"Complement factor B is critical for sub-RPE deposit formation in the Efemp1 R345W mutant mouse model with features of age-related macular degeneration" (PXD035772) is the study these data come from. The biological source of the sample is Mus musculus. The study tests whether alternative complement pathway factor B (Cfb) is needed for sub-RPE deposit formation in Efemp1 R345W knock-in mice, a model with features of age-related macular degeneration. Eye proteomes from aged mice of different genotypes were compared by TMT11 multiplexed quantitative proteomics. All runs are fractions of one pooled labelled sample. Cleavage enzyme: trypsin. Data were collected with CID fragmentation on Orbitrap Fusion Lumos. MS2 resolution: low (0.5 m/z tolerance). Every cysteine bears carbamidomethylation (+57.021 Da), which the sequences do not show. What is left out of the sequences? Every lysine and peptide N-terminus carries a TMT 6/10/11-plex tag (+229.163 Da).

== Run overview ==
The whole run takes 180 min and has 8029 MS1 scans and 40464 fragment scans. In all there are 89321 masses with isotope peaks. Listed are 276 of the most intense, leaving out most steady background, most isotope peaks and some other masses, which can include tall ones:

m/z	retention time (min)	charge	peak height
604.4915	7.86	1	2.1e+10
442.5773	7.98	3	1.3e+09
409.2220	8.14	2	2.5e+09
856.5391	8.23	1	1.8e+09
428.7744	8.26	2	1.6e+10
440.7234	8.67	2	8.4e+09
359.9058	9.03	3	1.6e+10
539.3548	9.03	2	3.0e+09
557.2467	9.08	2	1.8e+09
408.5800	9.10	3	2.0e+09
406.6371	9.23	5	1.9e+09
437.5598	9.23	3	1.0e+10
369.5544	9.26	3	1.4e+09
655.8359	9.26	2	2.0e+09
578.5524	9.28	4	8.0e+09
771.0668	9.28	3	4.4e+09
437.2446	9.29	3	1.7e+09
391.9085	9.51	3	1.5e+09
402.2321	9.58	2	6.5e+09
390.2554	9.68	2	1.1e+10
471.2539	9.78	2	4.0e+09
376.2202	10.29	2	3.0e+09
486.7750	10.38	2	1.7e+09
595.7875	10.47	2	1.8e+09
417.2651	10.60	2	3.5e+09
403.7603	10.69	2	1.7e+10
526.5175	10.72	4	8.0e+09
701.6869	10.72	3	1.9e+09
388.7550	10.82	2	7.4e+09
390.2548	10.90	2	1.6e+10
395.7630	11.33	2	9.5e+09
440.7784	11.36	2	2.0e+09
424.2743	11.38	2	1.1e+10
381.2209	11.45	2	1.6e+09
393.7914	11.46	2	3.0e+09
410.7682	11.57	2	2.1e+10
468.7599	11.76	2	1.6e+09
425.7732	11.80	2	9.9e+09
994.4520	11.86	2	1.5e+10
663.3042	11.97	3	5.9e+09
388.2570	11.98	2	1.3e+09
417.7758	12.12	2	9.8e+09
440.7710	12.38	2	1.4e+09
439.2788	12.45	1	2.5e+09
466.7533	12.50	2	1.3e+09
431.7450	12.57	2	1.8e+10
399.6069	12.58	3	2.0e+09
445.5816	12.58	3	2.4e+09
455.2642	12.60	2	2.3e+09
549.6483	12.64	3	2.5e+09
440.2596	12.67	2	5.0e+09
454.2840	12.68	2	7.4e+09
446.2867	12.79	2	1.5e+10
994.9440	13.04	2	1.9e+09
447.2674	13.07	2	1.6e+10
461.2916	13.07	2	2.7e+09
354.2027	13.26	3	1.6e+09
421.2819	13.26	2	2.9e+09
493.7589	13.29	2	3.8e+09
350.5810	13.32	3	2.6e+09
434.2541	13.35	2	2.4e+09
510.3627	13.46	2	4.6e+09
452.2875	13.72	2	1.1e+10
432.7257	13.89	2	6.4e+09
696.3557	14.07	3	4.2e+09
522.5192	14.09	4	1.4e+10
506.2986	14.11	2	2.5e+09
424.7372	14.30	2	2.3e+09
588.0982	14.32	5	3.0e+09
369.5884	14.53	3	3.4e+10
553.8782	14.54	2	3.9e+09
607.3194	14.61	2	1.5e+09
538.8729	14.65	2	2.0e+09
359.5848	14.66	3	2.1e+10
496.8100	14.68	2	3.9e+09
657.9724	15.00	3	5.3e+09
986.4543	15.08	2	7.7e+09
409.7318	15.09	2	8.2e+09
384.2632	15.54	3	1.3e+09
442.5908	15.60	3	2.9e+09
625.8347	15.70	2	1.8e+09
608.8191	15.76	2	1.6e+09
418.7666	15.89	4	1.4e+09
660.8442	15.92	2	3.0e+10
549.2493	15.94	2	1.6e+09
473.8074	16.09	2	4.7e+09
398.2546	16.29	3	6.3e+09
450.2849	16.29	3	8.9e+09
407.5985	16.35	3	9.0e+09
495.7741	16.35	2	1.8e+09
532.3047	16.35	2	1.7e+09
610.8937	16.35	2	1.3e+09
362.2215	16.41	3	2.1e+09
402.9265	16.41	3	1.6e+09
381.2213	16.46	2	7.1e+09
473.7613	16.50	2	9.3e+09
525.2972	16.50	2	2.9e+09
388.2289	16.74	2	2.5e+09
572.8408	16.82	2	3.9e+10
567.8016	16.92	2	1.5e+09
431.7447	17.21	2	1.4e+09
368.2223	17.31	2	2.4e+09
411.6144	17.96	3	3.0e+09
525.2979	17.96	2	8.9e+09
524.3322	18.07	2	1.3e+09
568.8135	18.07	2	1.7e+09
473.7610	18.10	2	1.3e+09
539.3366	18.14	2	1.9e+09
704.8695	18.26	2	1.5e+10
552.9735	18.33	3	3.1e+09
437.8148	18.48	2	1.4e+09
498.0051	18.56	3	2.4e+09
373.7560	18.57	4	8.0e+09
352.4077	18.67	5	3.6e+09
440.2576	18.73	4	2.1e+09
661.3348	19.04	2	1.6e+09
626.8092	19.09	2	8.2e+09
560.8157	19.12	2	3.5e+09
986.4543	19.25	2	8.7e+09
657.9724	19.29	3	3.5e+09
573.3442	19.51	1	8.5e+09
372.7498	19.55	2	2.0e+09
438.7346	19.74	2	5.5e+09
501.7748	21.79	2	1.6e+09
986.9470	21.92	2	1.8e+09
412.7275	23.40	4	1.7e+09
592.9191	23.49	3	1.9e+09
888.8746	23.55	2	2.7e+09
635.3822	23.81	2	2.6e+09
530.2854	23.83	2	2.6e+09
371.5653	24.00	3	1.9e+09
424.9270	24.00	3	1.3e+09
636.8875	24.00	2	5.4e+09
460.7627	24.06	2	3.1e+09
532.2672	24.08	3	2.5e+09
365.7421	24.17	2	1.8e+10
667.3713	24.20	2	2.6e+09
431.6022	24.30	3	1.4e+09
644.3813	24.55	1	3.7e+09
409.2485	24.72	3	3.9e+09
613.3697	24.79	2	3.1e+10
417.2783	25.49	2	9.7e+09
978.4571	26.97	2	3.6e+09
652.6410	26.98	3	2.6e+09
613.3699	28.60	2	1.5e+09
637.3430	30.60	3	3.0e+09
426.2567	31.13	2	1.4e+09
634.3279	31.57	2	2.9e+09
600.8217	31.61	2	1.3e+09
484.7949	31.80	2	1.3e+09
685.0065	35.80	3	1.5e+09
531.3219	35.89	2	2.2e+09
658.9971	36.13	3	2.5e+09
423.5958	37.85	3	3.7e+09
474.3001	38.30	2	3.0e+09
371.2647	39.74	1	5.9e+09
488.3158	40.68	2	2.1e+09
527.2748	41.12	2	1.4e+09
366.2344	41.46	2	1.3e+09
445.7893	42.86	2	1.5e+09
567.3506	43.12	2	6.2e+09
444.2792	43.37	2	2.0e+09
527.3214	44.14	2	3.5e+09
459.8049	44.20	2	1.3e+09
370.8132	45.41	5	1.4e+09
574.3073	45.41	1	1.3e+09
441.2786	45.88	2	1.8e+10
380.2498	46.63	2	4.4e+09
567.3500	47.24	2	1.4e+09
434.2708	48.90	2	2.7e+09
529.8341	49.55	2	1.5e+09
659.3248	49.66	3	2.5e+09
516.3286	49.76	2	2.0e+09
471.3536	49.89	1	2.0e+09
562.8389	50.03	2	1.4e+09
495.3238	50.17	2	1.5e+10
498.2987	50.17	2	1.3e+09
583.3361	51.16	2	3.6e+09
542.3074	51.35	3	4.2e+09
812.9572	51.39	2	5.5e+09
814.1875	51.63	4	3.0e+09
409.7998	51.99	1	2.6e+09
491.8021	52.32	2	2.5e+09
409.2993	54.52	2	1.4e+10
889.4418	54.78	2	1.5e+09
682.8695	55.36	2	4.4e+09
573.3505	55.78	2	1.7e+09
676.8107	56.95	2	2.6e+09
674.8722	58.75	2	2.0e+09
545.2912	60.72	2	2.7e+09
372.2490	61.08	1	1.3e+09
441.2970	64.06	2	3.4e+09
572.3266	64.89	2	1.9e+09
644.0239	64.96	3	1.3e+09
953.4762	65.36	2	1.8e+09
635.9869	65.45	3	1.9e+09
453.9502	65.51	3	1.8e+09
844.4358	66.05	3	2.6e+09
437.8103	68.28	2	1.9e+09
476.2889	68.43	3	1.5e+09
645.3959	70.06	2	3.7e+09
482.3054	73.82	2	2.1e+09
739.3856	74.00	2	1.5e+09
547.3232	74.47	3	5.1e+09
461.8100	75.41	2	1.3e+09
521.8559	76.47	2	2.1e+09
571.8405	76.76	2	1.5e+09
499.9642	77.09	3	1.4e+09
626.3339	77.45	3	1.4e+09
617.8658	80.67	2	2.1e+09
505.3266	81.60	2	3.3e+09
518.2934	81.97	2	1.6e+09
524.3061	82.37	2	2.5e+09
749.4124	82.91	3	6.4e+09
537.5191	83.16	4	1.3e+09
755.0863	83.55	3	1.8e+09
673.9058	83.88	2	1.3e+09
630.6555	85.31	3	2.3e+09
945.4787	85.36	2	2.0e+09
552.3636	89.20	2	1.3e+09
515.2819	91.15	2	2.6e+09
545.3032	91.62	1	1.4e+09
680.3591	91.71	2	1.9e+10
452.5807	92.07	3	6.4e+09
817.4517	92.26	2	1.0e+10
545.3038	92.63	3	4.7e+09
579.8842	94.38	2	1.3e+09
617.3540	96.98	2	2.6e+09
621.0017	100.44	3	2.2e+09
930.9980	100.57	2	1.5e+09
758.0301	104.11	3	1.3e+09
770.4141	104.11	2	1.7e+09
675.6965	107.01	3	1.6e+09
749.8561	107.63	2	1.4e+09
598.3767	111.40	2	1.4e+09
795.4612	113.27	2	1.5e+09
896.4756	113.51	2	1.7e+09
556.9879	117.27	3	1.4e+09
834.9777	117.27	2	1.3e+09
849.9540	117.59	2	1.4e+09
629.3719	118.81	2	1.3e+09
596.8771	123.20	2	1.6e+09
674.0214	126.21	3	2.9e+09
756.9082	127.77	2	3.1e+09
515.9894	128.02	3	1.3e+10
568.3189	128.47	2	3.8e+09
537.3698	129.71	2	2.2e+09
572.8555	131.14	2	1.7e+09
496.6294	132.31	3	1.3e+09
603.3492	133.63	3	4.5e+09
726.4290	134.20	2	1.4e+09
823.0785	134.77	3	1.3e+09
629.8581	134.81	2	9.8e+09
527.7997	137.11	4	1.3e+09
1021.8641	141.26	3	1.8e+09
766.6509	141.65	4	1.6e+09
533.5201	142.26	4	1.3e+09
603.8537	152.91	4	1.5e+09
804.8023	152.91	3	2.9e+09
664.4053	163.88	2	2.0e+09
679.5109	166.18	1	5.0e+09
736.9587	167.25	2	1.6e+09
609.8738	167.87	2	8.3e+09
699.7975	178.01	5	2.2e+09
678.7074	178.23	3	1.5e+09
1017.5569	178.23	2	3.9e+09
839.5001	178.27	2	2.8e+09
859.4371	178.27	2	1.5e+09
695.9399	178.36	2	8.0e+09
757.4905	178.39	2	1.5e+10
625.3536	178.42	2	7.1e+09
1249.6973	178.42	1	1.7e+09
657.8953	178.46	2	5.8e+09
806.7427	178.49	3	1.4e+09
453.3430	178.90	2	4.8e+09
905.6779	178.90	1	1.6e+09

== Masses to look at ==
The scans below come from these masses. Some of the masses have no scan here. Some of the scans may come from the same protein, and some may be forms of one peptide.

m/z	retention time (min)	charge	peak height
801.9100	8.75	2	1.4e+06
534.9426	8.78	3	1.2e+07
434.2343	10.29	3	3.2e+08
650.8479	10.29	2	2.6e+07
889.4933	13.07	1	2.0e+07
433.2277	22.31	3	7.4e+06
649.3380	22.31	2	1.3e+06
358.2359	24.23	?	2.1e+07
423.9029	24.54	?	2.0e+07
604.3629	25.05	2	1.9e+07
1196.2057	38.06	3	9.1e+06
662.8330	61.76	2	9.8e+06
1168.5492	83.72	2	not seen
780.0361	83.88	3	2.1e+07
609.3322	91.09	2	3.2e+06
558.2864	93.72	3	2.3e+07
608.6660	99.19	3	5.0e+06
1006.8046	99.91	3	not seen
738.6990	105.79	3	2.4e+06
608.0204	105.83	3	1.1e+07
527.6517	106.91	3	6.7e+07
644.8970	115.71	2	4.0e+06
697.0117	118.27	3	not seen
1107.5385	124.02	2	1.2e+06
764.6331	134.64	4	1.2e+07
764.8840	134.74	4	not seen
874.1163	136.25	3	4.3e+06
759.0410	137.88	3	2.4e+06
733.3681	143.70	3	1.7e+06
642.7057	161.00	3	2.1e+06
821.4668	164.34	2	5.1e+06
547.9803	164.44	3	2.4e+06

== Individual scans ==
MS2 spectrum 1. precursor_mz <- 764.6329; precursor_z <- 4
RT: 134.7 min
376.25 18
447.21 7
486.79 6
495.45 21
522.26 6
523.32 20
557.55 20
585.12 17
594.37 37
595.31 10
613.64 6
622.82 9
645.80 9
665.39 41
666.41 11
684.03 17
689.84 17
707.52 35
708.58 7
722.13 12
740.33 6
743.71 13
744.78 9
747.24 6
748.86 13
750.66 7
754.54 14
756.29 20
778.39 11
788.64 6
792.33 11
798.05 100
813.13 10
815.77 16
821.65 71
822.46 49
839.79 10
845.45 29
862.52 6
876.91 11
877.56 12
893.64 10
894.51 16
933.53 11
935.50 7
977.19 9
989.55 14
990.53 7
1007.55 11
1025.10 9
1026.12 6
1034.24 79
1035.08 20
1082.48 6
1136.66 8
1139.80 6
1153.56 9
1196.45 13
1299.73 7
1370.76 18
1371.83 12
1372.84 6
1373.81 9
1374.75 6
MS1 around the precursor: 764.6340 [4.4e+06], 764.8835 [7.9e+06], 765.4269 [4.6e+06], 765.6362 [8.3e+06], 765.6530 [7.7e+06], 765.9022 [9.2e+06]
Peak labels:
- 376.25: y1 +K
- 523.32: y2 +M(+15.99)
- 594.37: y3 +A
- 665.39: y4 +A
- 778.39: y5 +I
- 447.21: y6^2 +N
- 989.55: y7 +P
- 495.45: y7^2
- 740.33: y17^3
- 1299.73: y20^2 +ENH
- 756.29: b10^2
- 813.13: b11^2 +I
- 876.91: b12^2 +Q
- 585.12: b12^3
- 933.53: b13^2 +L
- 622.82: b13^3
- 977.19: b14^2 +S
- 1034.24: b15^2 +N
- 689.84: b15^3
- 1082.48: b16^2 +P
- 722.13: b16^3
- 1139.80: b17^2 +N
- 1196.45: b18^2 +I
- 798.05: b18^3
- 821.65: b19^3 +A
- 707.52: y11-H2O^2
- 1025.10: b15-H2O^2
- 595.31: y3 isotope
- 666.41: y4 isotope
- 990.53: y7 isotope
Rank 1: DLENHHNDCFIQLSNPNIAAM(+15.99)K (very high)

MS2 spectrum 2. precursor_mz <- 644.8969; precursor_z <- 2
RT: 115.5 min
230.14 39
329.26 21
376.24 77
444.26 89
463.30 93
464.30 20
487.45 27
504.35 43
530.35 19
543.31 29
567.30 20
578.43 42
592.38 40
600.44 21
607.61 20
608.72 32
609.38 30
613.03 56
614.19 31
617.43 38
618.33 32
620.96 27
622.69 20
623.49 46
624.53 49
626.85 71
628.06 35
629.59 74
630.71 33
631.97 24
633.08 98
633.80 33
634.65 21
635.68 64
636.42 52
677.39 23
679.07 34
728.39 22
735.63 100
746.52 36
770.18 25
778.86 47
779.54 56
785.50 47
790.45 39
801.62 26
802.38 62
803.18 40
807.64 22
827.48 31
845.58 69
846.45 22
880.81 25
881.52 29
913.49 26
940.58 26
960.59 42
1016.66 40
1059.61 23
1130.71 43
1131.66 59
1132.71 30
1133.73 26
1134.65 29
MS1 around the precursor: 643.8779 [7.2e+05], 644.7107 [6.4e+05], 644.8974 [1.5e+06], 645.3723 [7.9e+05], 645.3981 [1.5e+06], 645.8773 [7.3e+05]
Peak labels:
- 376.24: y1 +K
- 504.35: y2 +Q
- 746.52: y4 +LE
- 845.58: y5 +V
- 960.59: y6 +D
- 329.26: b1 +V
- 444.26: b2 +D
- 543.31: b3 +V
- 785.50: b5 +LE
- 913.49: b6 +Q
- 728.39: y4-H2O
- 635.68: prec-H2O^2
- 846.45: y5 isotope
Rank 1: VDVLEQK (very high)

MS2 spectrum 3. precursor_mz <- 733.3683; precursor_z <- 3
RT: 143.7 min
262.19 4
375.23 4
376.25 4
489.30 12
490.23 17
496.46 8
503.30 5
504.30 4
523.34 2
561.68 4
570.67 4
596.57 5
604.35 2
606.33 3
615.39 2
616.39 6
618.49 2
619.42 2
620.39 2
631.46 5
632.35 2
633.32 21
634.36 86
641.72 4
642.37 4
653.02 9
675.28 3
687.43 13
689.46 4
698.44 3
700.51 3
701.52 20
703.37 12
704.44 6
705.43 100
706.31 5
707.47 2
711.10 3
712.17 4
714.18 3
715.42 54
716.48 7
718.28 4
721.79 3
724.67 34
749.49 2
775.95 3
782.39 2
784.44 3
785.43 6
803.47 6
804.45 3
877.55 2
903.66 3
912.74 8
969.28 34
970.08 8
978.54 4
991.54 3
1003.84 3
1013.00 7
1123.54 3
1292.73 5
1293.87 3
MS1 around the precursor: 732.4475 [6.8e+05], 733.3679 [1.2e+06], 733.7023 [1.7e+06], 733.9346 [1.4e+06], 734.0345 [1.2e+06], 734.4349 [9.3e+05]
Peak labels:
- 262.19: y2 +SR
- 375.23: y3 +L
- 503.30: y4 +Q
- 631.46: y5 +Q
- 803.47: y7 +AT
- 604.35: y10^2 +MCL
- 991.54: b7
- 496.46: b7^2
- 698.44: b10^2 +MCL
- 784.44: b12^2 +AT
- 912.74: b14^2 +QQ
- 969.28: b15^2 +L
- 715.42: y6-NH3
- 785.43: y7-H2O
- 724.67: b11-H2O^2
- 632.35: y5 isotope
- 716.48: y6-NH3 isotope
- 804.45: y7 isotope
Rank 1: VYGAQNEMCLATQQLSR (high)

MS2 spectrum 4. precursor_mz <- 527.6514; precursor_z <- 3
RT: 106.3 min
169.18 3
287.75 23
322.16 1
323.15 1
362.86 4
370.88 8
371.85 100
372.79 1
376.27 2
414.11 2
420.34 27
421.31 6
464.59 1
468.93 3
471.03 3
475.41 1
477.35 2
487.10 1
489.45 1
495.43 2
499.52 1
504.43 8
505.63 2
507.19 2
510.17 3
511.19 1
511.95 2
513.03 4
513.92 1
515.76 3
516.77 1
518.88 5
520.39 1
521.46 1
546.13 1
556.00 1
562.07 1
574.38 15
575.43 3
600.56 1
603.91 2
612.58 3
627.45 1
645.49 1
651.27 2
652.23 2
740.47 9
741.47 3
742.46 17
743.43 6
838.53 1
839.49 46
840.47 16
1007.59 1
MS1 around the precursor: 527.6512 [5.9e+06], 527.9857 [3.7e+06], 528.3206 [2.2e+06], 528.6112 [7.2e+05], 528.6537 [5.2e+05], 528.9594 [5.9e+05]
Peak labels:
- 376.27: y1 +K
- 477.35: y2 +T
- 574.38: y3 +P
- 287.75: y3^2
- 742.46: y5 +PA
- 371.85: y5^2
- 740.47: b5
- 370.88: b5^2
- 839.49: b6 +V
- 420.34: b6^2
- 1007.59: b8 +PA
- 504.43: b8^2
- 362.86: y5-H2O^2
- 495.43: b8-H2O^2
- 575.43: y3 isotope
- 741.47: b5 isotope
- 743.43: y5 isotope
- 840.47: b6 isotope
Rank 1: GQDPLVPAPTK (very high)

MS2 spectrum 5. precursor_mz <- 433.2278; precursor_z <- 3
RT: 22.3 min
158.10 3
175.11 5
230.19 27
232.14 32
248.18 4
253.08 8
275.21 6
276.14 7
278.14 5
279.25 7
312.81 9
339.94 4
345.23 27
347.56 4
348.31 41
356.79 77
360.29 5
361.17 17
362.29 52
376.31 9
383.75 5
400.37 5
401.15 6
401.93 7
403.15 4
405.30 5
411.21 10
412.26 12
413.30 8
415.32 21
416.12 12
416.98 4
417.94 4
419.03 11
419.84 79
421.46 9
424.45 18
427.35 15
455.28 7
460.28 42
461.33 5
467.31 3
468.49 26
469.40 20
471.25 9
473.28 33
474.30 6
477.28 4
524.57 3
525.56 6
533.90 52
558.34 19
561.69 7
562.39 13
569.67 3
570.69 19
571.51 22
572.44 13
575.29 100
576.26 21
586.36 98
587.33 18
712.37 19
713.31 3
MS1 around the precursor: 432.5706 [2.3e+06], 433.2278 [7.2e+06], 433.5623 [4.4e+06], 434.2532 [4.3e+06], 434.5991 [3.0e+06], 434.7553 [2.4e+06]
Peak labels:
- 175.11: y1 +R
- 232.14: y2 +G
- 361.17: y3 +E
- 460.28: y4 +V
- 575.29: y5 +D
- 712.37: y6 +H
- 356.79: y6^2
- 477.28: y8^2 +QI
- 345.23: b1 +D
- 473.28: b2 +Q
- 586.36: b3 +I
- 362.29: b4^2 +H
- 419.84: b5^2 +D
- 533.90: b7^2 +VE
- 562.39: b8^2 +G
- 158.10: y1-NH3
- 455.28: b2-H2O
- 558.34: a3
- 427.35: prec-H2O^3
- 461.33: y4 isotope
- 474.30: b2 isotope
- 576.26: y5 isotope
- 587.33: b3 isotope
- 713.31: y6 isotope
Rank 1: DQIHDVEGR (very high)

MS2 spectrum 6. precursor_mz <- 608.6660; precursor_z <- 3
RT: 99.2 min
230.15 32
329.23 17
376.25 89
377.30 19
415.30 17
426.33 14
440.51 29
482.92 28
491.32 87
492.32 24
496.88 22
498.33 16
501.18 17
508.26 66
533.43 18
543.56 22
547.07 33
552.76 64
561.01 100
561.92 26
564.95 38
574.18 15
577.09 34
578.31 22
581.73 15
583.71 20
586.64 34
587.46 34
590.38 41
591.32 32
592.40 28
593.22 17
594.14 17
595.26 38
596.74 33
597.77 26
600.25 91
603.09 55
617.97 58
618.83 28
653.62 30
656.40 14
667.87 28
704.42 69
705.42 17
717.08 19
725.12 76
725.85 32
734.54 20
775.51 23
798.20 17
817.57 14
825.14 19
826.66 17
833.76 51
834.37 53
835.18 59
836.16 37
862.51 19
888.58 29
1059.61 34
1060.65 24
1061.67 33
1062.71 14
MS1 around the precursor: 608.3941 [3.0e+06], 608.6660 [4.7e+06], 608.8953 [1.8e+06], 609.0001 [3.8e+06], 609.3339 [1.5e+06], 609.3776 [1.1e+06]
Peak labels:
- 376.25: y1 +K
- 491.32: y2 +D
- 590.38: y3 +V
- 704.42: y4 +N
- 440.51: b5^2
- 496.88: b6^2 +L
- 561.01: b7^2 +Q
- 617.97: b8^2 +N
- 725.12: b10^2 +VD
- 498.33: b2-NH3
- 377.30: y1 isotope
- 492.32: y2 isotope
- 705.42: y4 isotope
Rank 1: REGFCLQNVDK (very high)

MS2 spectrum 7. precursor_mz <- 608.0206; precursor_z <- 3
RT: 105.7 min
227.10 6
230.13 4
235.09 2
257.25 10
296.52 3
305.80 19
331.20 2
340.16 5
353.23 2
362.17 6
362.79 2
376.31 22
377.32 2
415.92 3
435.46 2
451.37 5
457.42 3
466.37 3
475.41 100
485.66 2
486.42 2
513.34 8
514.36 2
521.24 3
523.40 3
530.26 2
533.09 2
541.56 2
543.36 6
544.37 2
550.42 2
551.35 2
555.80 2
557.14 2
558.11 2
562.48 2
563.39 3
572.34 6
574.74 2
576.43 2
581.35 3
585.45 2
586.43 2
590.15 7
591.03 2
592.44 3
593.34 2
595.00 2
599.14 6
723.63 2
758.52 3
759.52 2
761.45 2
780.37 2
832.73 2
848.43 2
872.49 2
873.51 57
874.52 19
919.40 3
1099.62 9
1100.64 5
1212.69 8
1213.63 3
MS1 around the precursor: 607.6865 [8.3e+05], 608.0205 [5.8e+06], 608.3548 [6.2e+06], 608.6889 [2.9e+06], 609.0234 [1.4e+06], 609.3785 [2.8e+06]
Peak labels:
- 376.31: y1 +K
- 513.34: y2 +H
- 257.25: y2^2
- 305.80: y3^2 +P
- 723.63: y4 +L
- 475.41: y6^2 +PE
- 331.20: b1 +T
- 543.36: b3 +IV
- 758.52: b5 +SQ
- 873.51: b6 +D
- 1099.62: b8 +PE
- 550.42: b8^2
- 1212.69: b9 +L
- 592.44: y3-H2O
- 377.32: y1 isotope
- 514.36: y2 isotope
- 544.37: b3 isotope
- 759.52: b5 isotope
- 874.52: b6 isotope
- 1100.64: b8 isotope
- 1213.63: b9 isotope
Rank 1: TIVSQDPELPHK (very high)

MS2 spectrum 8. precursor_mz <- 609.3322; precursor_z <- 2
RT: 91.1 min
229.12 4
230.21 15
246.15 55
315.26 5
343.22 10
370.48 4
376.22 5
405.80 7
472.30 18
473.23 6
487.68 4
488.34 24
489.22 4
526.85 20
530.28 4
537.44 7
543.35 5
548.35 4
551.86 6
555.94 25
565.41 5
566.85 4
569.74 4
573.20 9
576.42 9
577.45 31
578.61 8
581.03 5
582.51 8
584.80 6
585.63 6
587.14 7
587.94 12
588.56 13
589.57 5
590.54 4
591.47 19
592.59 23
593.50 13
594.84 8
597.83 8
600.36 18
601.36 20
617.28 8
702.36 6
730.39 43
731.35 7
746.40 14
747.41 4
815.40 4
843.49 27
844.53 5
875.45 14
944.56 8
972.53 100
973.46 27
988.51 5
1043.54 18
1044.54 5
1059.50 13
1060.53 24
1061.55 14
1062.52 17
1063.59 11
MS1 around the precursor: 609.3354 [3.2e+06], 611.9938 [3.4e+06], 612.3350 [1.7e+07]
Peak labels:
- 246.15: y2 +AR
- 488.34: y4 +LE
- 617.28: y5 +E
- 746.40: y6 +E
- 875.45: y7 +E
- 343.22: b1 +L
- 472.30: b2 +E
- 601.36: b3 +E
- 730.39: b4 +E
- 843.49: b5 +L
- 972.53: b6 +E
- 1043.54: b7 +A
- 229.12: y2-NH3
- 315.26: a1
- 702.36: a4
- 944.56: a6
- 473.23: b2 isotope
- 489.22: y4 isotope
- 731.35: b4 isotope
- 747.41: y6 isotope
- 844.53: b5 isotope
- 973.46: b6 isotope
- 1044.54: b7 isotope
Rank 1: LEEELEAR (very high)

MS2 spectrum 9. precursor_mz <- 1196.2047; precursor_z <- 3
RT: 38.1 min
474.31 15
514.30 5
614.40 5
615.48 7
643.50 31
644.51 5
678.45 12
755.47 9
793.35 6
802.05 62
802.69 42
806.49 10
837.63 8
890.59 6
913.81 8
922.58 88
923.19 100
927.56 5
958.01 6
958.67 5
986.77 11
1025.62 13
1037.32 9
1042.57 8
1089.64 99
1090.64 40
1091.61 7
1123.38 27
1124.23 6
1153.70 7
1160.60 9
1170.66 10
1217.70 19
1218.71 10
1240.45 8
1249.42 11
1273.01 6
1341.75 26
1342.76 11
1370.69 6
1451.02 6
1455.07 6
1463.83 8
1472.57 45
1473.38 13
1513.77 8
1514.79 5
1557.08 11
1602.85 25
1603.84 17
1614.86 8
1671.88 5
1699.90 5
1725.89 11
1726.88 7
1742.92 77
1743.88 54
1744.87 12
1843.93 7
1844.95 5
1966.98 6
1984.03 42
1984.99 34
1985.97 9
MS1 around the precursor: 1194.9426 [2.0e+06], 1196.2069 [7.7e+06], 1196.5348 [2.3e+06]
Peak labels: -
Rank 1: no peptide assigned

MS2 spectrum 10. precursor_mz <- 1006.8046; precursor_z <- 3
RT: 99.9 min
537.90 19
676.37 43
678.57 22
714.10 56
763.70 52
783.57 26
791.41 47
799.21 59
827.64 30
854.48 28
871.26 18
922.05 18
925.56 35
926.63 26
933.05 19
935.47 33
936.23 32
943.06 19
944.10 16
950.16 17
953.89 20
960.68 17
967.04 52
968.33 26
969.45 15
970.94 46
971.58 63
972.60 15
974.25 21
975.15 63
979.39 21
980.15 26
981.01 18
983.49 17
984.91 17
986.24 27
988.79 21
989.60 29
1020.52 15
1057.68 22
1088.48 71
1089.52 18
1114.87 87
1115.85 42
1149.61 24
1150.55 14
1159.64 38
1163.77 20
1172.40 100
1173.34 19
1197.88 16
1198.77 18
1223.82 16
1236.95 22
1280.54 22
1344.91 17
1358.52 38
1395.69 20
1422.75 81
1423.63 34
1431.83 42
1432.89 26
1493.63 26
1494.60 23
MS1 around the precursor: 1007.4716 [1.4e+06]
Peak labels:
- 676.37: y5
- 791.41: y6 +D
- 1020.52: y8 +ND
- 1149.61: y9 +E
- 1493.63: y13
- 1223.82: y22^2
- 1280.54: y23^2 +L
- 1344.91: y24^2 +E
- 537.90: b7^2
- 678.57: b10^2 +PAL
- 714.10: b11^2 +A
- 763.70: b12^2 +V
- 799.21: b13^2 +A
- 827.64: b14^2 +G
- 871.26: b15^2 +S
- 935.47: b16^2 +E
- 1114.87: b19^2 +END
- 1172.40: b20^2 +D
- 1236.95: b21^2 +E
- 1358.52: b23^2 +NE
- 1422.75: b24^2 or y12
- 1150.55: y9 isotope
- 1494.60: y13 isotope
Rank 1: TELSEREPALAVAGSEENDDENEER (very high)

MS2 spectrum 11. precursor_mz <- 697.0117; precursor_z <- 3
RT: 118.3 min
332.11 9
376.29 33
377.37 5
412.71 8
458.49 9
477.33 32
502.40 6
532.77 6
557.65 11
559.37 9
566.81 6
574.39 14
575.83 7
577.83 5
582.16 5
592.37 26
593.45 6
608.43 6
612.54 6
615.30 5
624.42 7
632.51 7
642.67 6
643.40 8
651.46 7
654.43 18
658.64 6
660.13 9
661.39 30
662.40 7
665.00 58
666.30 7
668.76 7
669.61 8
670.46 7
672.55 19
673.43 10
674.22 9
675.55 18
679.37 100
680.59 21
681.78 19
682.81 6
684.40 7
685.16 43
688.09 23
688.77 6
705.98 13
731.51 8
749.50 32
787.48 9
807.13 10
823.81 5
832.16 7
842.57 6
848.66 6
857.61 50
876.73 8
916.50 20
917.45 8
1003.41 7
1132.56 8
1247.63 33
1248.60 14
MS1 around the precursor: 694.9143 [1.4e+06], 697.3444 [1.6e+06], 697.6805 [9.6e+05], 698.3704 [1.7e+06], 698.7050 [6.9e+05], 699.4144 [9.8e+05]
Peak labels:
- 376.29: y1 +K
- 477.33: y2 +T
- 592.37: y3 +D
- 679.37: y4 +S
- 842.57: y5 +Y
- 559.37: b3 +SEI
- 672.55: b4 +L
- 787.48: b5 +D
- 916.50: b6 +E
- 1003.41: b7 +S
- 502.40: b7^2
- 1132.56: b8 +E
- 566.81: b8^2
- 1247.63: b9 +D
- 624.42: b9^2
- 705.98: b10^2 +Y
- 749.50: b11^2 +S
- 807.13: b12^2 +D
- 857.61: b13^2 +T
- 574.39: y3-H2O
- 661.39: y4-H2O
- 654.43: b4-H2O
- 615.30: b9-H2O^2
- 377.37: y1 isotope
- 593.45: y3 isotope
- 673.43: b4 isotope
- 917.45: b6 isotope
- 1248.60: b9 isotope
Rank 1: SEILDESEDYSDTK (very high)

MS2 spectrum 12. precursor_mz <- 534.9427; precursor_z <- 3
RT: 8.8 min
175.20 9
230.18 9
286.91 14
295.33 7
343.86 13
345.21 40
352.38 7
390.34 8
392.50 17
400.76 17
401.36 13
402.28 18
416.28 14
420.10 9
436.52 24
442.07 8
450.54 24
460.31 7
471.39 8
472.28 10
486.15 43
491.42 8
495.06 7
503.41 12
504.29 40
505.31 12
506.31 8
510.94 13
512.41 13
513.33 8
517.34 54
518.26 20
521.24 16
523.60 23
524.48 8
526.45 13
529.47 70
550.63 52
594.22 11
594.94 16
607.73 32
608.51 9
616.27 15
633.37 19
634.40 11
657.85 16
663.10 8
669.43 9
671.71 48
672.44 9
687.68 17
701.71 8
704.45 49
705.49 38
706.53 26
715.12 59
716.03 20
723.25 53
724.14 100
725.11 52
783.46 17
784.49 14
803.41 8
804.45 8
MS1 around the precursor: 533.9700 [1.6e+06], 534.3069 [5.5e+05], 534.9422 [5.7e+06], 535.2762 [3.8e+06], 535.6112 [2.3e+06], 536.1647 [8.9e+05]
Peak labels:
- 175.20: y1 +R
- 390.34: y3 +QS
- 504.29: y4 +N
- 633.37: y5 +E
- 704.45: y6 +A
- 803.41: y7 +V
- 402.28: y7^2
- 594.22: y10^2 +RNN
- 416.28: b2 +GE
- 286.91: b3^2 +R
- 400.76: b5^2 +NN
- 486.15: b7^2 +VA
- 550.63: b8^2 +E
- 607.73: b9^2 +N
- 671.71: b10^2 +Q
- 715.12: b11^2 +S
- 669.43: b4-NH3
- 783.46: b5-NH3
- 343.86: b4^2 or y6-H2O^2
- 450.54: b6^2 or y8-H2O^2
- 505.31: y4 isotope
- 634.40: y5 isotope
Rank 1: GERNNVAENQSR (very high)

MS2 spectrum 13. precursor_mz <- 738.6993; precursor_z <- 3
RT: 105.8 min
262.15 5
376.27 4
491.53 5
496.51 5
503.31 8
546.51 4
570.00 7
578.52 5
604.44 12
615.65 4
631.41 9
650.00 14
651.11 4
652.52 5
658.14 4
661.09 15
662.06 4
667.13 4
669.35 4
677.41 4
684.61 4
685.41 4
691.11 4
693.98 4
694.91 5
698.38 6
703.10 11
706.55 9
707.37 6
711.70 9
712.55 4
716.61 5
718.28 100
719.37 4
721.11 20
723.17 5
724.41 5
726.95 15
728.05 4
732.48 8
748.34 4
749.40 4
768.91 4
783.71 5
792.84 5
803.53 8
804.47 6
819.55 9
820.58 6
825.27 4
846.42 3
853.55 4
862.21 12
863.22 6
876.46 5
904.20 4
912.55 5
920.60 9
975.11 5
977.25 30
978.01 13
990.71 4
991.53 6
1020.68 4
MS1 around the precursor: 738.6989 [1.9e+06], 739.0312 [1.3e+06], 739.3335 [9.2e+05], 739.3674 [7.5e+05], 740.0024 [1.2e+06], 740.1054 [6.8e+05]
Relative to scan 3, the neutral mass is about 15.99 Da heavier. Recurring here: that scan's b7, y2, y4, y5 and y7. Moved by the same mass, divided by the ion's charge: that scan's b10^2 to 706.55, b14^2 to 920.60, b15^2 to 977.25.
Peak labels:
- 262.15: y2 +SR
- 503.31: y4 +QL
- 631.41: y5 +Q
- 732.48: y6 +T
- 803.53: y7 +A
- 862.21: y15^2
- 991.53: b7
- 650.00: b9^2 +M(+15.99)C
- 706.55: b10^2 +L
- 920.60: b14^2
- 977.25: b15^2 +L
Rank 1: VYGAQNEM(+15.99)CLATQQLSR (high)

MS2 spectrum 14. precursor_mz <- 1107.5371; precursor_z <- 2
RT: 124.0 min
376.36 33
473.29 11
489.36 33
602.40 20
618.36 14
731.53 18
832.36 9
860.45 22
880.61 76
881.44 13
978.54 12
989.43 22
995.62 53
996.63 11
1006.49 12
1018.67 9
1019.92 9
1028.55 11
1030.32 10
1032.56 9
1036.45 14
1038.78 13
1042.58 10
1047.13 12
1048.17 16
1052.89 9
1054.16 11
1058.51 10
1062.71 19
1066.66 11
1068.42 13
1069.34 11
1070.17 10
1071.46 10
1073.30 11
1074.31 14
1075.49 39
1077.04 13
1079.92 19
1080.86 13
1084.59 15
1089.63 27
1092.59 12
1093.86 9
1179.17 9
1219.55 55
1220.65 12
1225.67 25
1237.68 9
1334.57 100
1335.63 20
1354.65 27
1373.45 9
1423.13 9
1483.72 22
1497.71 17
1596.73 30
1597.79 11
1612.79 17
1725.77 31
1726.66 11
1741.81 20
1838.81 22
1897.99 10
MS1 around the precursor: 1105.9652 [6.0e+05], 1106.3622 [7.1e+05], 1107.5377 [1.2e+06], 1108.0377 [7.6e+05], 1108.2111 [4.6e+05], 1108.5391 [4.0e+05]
Peak labels:
- 376.36: y1 +K
- 489.36: y2 +L
- 618.36: y3 +E
- 880.61: y5 +YV
- 995.62: y6 +D
- 1225.67: y8 +DD
- 1354.65: y9 +E
- 1483.72: y10 +E
- 1612.79: y11 +E
- 1741.81: y12 +E
- 1897.99: y14 +GV
- 473.29: b3 +SGV
- 602.40: b4 +E
- 731.53: b5 +E
- 860.45: b6 +E
- 989.43: b7 +E
- 1219.55: b9 +DD
- 1334.57: b10 +D
- 1497.71: b11 +Y
- 1596.73: b12 +V
- 1725.77: b13 +E
- 1838.81: b14 +L
- 978.54: y6-NH3
- 1092.59: y7-H2O
- 881.44: y5 isotope
- 996.63: y6 isotope
- 1220.65: b9 isotope
- 1335.63: b10 isotope
- 1597.79: b12 isotope
- 1726.66: b13 isotope
Rank 1: SGVEEEEDDDYVELK (very high)

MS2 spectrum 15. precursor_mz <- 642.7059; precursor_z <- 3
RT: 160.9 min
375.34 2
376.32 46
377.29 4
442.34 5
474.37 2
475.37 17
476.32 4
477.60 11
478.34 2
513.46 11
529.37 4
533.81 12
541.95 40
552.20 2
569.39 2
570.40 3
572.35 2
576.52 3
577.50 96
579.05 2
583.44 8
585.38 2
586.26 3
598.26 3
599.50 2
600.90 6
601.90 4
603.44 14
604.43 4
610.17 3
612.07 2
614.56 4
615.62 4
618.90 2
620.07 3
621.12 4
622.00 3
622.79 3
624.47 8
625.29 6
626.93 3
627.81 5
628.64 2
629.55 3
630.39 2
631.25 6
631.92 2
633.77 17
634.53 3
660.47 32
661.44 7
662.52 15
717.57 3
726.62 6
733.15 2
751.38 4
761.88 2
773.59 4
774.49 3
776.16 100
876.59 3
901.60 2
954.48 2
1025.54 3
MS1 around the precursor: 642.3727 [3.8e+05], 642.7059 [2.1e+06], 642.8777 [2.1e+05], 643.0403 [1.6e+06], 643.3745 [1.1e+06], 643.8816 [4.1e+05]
Peak labels:
- 376.32: y1 +K
- 475.37: y2 +V
- 603.44: y3 +Q
- 660.47: y4 +G
- 773.59: y5 +L
- 901.60: y7 +GA
- 954.48: b8
- 477.60: b8^2
- 1025.54: b9 +A
- 513.46: b9^2
- 541.95: b10^2 +G
- 577.50: b11^2 +A
- 633.77: b12^2 +L
- 662.52: b13^2 +G
- 776.16: b15^2 +QV
- 585.38: y3-H2O
- 377.29: y1 isotope
- 476.32: y2 isotope
- 604.43: y3 isotope
- 661.44: y4 isotope
- 774.49: y5 isotope
Rank 1: DPLGAEAAAGALGQVK (very high)

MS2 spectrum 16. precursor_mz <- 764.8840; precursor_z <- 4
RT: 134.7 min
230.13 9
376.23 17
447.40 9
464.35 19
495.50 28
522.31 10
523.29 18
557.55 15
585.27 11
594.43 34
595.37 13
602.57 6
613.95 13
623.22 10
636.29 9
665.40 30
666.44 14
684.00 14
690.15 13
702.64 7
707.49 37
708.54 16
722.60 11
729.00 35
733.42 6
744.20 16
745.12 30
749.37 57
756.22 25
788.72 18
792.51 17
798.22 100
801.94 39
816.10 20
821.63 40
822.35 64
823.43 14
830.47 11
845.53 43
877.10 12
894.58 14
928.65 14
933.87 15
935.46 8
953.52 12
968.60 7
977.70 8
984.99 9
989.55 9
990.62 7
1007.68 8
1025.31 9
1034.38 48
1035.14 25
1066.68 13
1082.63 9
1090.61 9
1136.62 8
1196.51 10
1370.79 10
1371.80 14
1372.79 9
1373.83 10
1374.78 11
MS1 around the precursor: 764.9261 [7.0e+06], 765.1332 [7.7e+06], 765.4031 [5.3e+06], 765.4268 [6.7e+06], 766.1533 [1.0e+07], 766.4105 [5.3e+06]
Peak labels:
- 376.23: y1 +K
- 523.29: y2 +M(+15.99)
- 594.43: y3 +A
- 665.40: y4 +A
- 989.55: y7 +PNI
- 495.50: y7^2
- 602.57: b8^2
- 877.10: b12^2
- 585.27: b12^3
- 933.87: b13^2 +L
- 1034.38: b15^2 +SN
- 1082.63: b16^2 +P
- 1196.51: b18^2 +NI
- 821.63: b19^3 +A
- 845.53: b20^3 +A
- 707.49: y11-H2O^2
- 595.37: y3 isotope
- 666.44: y4 isotope
Rank 1: DLENHHNDCFIQLSNPNIAAM(+15.99)K with an M+1 precursor (high)

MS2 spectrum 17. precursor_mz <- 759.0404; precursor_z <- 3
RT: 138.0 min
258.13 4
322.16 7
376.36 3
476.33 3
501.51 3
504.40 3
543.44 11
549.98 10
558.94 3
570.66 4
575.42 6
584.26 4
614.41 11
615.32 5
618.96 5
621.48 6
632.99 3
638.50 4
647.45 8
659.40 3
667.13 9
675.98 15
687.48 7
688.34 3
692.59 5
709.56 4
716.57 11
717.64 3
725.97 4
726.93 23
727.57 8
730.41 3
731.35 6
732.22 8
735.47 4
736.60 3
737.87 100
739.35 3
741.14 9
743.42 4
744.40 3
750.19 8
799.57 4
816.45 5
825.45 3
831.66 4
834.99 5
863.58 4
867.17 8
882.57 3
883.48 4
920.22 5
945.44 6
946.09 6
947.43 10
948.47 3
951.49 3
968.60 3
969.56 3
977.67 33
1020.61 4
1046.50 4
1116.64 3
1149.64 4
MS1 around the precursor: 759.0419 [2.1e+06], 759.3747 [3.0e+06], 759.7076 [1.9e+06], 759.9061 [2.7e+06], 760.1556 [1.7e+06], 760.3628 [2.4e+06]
Peak labels:
- 322.16: y2 +M(+15.99)R
- 687.48: y5 +HLD
- 816.45: y6 +E
- 947.43: y7 +M
- 1046.50: y8 +V
- 725.97: y12^2
- 867.17: y16^2
- 543.44: b3 +VVD
- 614.41: b4 +A
- 825.45: b7 +PGG
- 882.57: b8 +G
- 969.56: b9 +S
- 1116.64: b10 +M(+15.99)
- 863.58: b15^2
- 920.22: b16^2 +L
- 977.67: b17^2 +D
- 549.98: b10-H2O^2
- 688.34: y5 isotope
- 948.47: y7 isotope
Rank 1: VVDAPGGGSM(+15.99)LVMEHLDM(+15.99)R (very high)

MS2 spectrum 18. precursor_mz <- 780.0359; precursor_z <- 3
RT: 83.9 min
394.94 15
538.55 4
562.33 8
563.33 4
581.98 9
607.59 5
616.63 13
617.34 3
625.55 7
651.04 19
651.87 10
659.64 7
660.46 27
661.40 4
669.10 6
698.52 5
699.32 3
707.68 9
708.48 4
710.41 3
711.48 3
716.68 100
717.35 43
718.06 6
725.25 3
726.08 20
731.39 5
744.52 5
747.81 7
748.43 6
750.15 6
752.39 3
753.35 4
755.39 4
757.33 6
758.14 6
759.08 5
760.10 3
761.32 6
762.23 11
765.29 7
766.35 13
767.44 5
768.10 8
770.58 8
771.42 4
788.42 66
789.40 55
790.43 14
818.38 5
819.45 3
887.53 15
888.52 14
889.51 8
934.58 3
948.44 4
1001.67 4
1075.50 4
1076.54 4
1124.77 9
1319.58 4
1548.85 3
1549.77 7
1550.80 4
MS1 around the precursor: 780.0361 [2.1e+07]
Peak labels:
- 562.33: y6
- 788.42: y8 +PE
- 394.94: y8^2
- 887.53: y9 +V
- 660.46: b4
- 761.32: b5 +T
- 818.38: b6 +G
- 1075.50: b8 +PC
- 581.98: b9^2 +S
- 625.55: b10^2 +S
- 1548.85: b13 +SLV
- 616.63: b10-H2O^2
- 716.68: b12-H2O^2
- 766.35: b13-H2O^2 or b13-NH3^2
- 563.33: y6 isotope
- 661.40: b4 isotope
- 819.45: b6 isotope
Rank 1: GDEETGPCSSSLVPEGTGATR with an M+2 precursor (high)

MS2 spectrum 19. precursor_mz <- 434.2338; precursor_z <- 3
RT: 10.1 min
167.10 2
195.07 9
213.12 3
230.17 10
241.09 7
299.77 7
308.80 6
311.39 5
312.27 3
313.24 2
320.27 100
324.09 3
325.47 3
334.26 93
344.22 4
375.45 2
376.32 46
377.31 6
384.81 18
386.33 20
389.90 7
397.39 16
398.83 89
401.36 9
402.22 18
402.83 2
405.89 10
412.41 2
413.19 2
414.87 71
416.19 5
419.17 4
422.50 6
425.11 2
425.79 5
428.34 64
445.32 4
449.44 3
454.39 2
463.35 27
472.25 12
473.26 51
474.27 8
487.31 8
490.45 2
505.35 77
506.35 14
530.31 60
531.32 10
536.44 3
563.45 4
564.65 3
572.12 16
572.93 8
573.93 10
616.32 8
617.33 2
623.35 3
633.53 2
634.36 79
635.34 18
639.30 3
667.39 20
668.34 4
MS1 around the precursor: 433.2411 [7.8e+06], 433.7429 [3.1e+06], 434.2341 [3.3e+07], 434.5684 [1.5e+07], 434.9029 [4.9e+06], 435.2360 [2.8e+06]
Peak labels:
- 376.32: y1 +K
- 505.35: y2 +E
- 634.36: y3 +E
- 386.33: y4^2 +H
- 414.87: y5^2 +G
- 344.22: b1 +N
- 473.26: b2 +E
- 530.31: b3 +G
- 667.39: b4 +H
- 334.26: b4^2
- 398.83: b5^2 +E
- 463.35: b6^2 +E
- 487.31: y2-H2O
- 405.89: y5-H2O^2
- 445.32: a2
- 428.34: prec-H2O^3
- 377.31: y1 isotope
- 474.27: b2 isotope
- 506.35: y2 isotope
- 531.32: b3 isotope
- 635.34: y3 isotope
- 668.34: b4 isotope
Rank 1: NEGHEEK (very high)

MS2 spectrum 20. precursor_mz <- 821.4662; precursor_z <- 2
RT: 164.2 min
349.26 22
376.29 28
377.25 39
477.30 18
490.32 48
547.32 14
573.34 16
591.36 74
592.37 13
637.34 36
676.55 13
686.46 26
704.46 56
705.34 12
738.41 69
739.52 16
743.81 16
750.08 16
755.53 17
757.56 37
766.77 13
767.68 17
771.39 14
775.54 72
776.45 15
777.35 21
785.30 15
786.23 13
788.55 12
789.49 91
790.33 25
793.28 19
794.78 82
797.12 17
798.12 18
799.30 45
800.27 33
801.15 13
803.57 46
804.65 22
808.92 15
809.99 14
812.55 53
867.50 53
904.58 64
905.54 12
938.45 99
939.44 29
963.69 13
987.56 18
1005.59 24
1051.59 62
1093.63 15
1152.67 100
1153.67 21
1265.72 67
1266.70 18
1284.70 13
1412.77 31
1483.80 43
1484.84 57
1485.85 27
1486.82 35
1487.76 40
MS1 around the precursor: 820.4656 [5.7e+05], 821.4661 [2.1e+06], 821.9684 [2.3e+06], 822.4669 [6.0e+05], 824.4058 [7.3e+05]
Peak labels:
- 376.29: y1 +K
- 477.30: y2 +T
- 637.34: y3 +C
- 738.41: y4 +T
- 867.50: y5 +E
- 938.45: y6 +A
- 1051.59: y7 +L
- 1152.67: y8 +T
- 1265.72: y9 +L
- 377.25: b1 +F
- 490.32: b2 +L
- 591.36: b3 +T
- 704.46: b4 +L
- 775.54: b5 +A
- 904.58: b6 +E
- 1005.59: b7 +T
- 1266.70: b9 +CT
- 573.34: b3-H2O
- 686.46: b4-H2O
- 987.56: b7-H2O
- 349.26: a1
- 676.55: a4
- 812.55: prec-H2O^2
- 592.37: b3 isotope
- 705.34: b4 isotope
- 739.52: y4 isotope
- 776.45: b5 isotope
- 905.54: b6 isotope
- 939.44: y6 isotope
- 1153.67: y8 isotope
Rank 1: FLTLAETCTK (very high)

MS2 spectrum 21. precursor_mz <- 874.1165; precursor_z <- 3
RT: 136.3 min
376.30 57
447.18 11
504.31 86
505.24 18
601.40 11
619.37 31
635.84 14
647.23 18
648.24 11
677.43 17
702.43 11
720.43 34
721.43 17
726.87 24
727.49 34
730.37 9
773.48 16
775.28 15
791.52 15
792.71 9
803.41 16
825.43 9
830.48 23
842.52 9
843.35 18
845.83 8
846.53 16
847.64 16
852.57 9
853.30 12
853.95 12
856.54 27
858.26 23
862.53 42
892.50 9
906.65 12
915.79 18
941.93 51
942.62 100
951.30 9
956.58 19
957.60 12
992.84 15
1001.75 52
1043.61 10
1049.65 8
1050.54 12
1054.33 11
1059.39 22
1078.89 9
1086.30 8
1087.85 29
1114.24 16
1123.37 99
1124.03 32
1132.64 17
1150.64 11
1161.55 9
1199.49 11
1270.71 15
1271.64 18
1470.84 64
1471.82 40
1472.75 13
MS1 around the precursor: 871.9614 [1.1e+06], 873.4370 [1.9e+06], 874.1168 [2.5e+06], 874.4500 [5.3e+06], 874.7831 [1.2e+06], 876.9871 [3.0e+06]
Peak labels:
- 376.30: y1 +K
- 504.31: y3 +GA
- 619.37: y4 +N(+0.98)
- 720.43: y5 +T
- 791.52: y6 +A
- 892.50: y7 +T
- 1150.64: y9 +EE
- 775.28: y13^2
- 730.37: b4
- 843.35: b5 +L
- 956.58: b6 +L
- 1199.49: b8 +DQ
- 1270.71: b9 +A
- 1470.84: b11 +TV
- 915.79: b14^2 +EET
- 951.30: b15^2 +A
- 1001.75: b16^2 +T
- 1087.85: b18^2 +N(+0.98)G
- 1123.37: b19^2 +A
- 773.48: y6-H2O
- 825.43: b5-H2O
- 677.43: b10-H2O^2
- 726.87: b11-H2O^2
- 906.65: b14-H2O^2
- 941.93: b15-H2O^2
- 1114.24: b19-H2O^2
- 1043.61: a7
- 601.40: b3 or y4-H2O
- 505.24: y3 isotope
- 721.43: y5 isotope
- 792.71: y6 isotope
- 957.60: b6 isotope
- 1471.82: b11 isotope
Rank 1: ENQELLDQATVEETATN(+0.98)GAK (very high)

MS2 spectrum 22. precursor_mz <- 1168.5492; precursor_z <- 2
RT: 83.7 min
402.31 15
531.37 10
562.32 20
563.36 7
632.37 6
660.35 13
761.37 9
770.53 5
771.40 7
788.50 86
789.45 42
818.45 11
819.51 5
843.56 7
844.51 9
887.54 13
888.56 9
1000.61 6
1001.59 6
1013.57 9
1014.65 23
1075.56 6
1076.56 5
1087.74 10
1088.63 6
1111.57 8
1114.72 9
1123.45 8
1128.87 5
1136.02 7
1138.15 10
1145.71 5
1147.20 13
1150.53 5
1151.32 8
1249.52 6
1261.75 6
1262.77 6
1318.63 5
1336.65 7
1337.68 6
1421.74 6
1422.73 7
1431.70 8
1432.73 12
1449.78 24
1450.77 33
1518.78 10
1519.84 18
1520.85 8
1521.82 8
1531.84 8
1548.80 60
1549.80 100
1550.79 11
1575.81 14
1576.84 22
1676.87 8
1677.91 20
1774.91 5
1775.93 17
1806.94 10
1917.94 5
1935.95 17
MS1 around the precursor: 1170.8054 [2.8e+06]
Peak labels:
- 562.32: y6
- 788.50: y8 +PE
- 887.54: y9 +V
- 1000.61: y10 +L
- 1087.74: y11 +S
- 1261.75: y13 +SS
- 1518.78: y15 +PC
- 1575.81: y16 +G
- 1676.87: y17 +T
- 402.31: b2 +GD
- 531.37: b3 +E
- 660.35: b4 +E
- 761.37: b5 +T
- 818.45: b6 +G
- 1075.56: b8 +PC
- 1249.52: b10 +SS
- 1336.65: b11 +S
- 1449.78: b12 +L
- 1548.80: b13 +V
- 1774.91: b15 +PE
- 770.53: y8-H2O
- 771.40: y8-NH3
- 1917.94: y19-NH3
- 1318.63: b11-H2O
- 1431.70: b12-H2O
- 1432.73: b12-NH3
- 632.37: a4
- 563.36: y6 isotope
- 789.45: y8 isotope
- 819.51: b6 isotope
- 888.56: y9 isotope
- 1076.56: b8 isotope
- 1088.63: y11 isotope
- 1262.77: y13 isotope
- 1337.68: b11 isotope
Rank 1: GDEETGPCSSSLVPEGTGATR (very high)

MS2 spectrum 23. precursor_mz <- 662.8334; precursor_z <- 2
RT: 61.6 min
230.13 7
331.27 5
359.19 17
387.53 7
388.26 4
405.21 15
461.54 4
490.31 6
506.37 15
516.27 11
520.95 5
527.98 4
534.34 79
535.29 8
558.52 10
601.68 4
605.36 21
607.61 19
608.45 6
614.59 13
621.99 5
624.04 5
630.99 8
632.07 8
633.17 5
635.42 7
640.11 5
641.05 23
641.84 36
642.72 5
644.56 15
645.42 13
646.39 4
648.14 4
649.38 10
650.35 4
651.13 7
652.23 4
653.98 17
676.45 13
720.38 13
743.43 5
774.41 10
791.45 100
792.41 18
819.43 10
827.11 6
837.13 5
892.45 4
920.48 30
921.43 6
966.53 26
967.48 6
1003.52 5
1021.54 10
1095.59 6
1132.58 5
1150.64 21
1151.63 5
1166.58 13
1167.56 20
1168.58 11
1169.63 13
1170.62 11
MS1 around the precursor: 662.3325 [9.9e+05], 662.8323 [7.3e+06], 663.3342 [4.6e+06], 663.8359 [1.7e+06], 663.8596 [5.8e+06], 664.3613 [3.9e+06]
Peak labels:
- 405.21: y3 +TER
- 534.34: y4 +E
- 649.38: y5 +D
- 720.38: y6 +A
- 819.43: y7 +V
- 966.53: y8 +F
- 359.19: b1 +E
- 506.37: b2 +F
- 605.36: b3 +V
- 676.45: b4 +A
- 791.45: b5 +D
- 920.48: b6 +E
- 1021.54: b7 +T
- 1150.64: b8 +E
- 388.26: y3-NH3
- 516.27: y4-H2O
- 1003.52: b7-H2O
- 1132.58: b8-H2O
- 331.27: a1
- 653.98: prec-H2O^2
- 535.29: y4 isotope
- 650.35: y5 isotope
- 792.41: b5 isotope
- 921.43: b6 isotope
- 967.48: y8 isotope
- 1151.63: b8 isotope
Rank 1: EFVADETER (very high)

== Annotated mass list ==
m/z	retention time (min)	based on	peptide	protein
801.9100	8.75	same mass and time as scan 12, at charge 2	GERNNVAENQSR	Fkbp4
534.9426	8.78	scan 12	GERNNVAENQSR	Fkbp4
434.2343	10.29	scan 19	NEGHEEK	Map6
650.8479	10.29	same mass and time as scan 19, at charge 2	NEGHEEK	Map6
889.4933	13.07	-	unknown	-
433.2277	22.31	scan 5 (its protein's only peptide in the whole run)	DQIHDVEGR	Lrrfip2 (rests on one peptide)
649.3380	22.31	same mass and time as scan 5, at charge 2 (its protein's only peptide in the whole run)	DQIHDVEGR	Lrrfip2 (rests on one peptide)
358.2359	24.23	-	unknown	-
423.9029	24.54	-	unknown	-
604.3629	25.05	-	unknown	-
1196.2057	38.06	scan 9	unknown	-
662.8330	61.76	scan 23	EFVADETER	Rps6ka5
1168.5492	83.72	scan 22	GDEETGPCSSSLVPEGTGATR	Lrba
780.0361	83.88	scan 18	GDEETGPCSSSLVPEGTGATR with an M+2 precursor	Lrba
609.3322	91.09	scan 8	LEEELEAR	Mprip
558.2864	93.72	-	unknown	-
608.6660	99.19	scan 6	REGFCLQNVDK	Rps6ka5
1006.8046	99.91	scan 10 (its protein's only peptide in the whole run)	TELSEREPALAVAGSEENDDENEER	Ppwd1 (rests on one peptide)
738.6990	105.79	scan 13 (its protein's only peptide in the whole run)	VYGAQNEM(+15.99)CLATQQLSR	Appl2 (rests on one peptide)
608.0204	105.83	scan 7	TIVSQDPELPHK	Cdh1
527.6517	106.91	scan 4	GQDPLVPAPTK	Map6
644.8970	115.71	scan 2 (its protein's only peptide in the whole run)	VDVLEQK	Egfl7 (rests on one peptide)
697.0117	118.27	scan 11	SEILDESEDYSDTK	Cnnm3
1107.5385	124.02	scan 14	SGVEEEEDDDYVELK	Lrba
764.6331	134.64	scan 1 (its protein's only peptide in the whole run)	DLENHHNDCFIQLSNPNIAAM(+15.99)K	Upp1 (rests on one peptide)
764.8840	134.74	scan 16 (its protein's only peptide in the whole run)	DLENHHNDCFIQLSNPNIAAM(+15.99)K with an M+1 precursor	Upp1 (rests on one peptide)
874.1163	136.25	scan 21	ENQELLDQATVEETATN(+0.98)GAK	Lrba
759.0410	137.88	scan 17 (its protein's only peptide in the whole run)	VVDAPGGGSM(+15.99)LVMEHLDM(+15.99)R	Fn3krp (rests on one peptide)
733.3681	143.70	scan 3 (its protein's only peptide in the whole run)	VYGAQNEMCLATQQLSR	Appl2 (rests on one peptide)
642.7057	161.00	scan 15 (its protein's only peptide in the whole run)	DPLGAEAAAGALGQVK	Dgcr8 (rests on one peptide)
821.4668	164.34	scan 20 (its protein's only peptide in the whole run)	FLTLAETCTK	Dsc3 (rests on one peptide)
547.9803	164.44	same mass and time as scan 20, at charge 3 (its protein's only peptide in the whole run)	FLTLAETCTK	Dsc3 (rests on one peptide)

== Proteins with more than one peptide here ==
- Scans 4 and 19: 2 peptides of Microtubule-associated protein 6 (Map6, Q7TSJ2). These scans cover residues 248-254 and 852-862 of its 906 residues.
- Scans 6 and 23: 2 peptides of Ribosomal protein S6 kinase alpha-5 (Rps6ka5, Q8C050). These scans cover residues 200-208 and 791-801 of its 863 residues.
- Scans 14, 18, 21 and 22: 3 peptides of Lipopolysaccharide-responsive and beige-like anchor protein (Lrba, E9Q3Y4). These scans cover residues 943-963, 1024-1043 and 1097-1111 of its 2854 residues.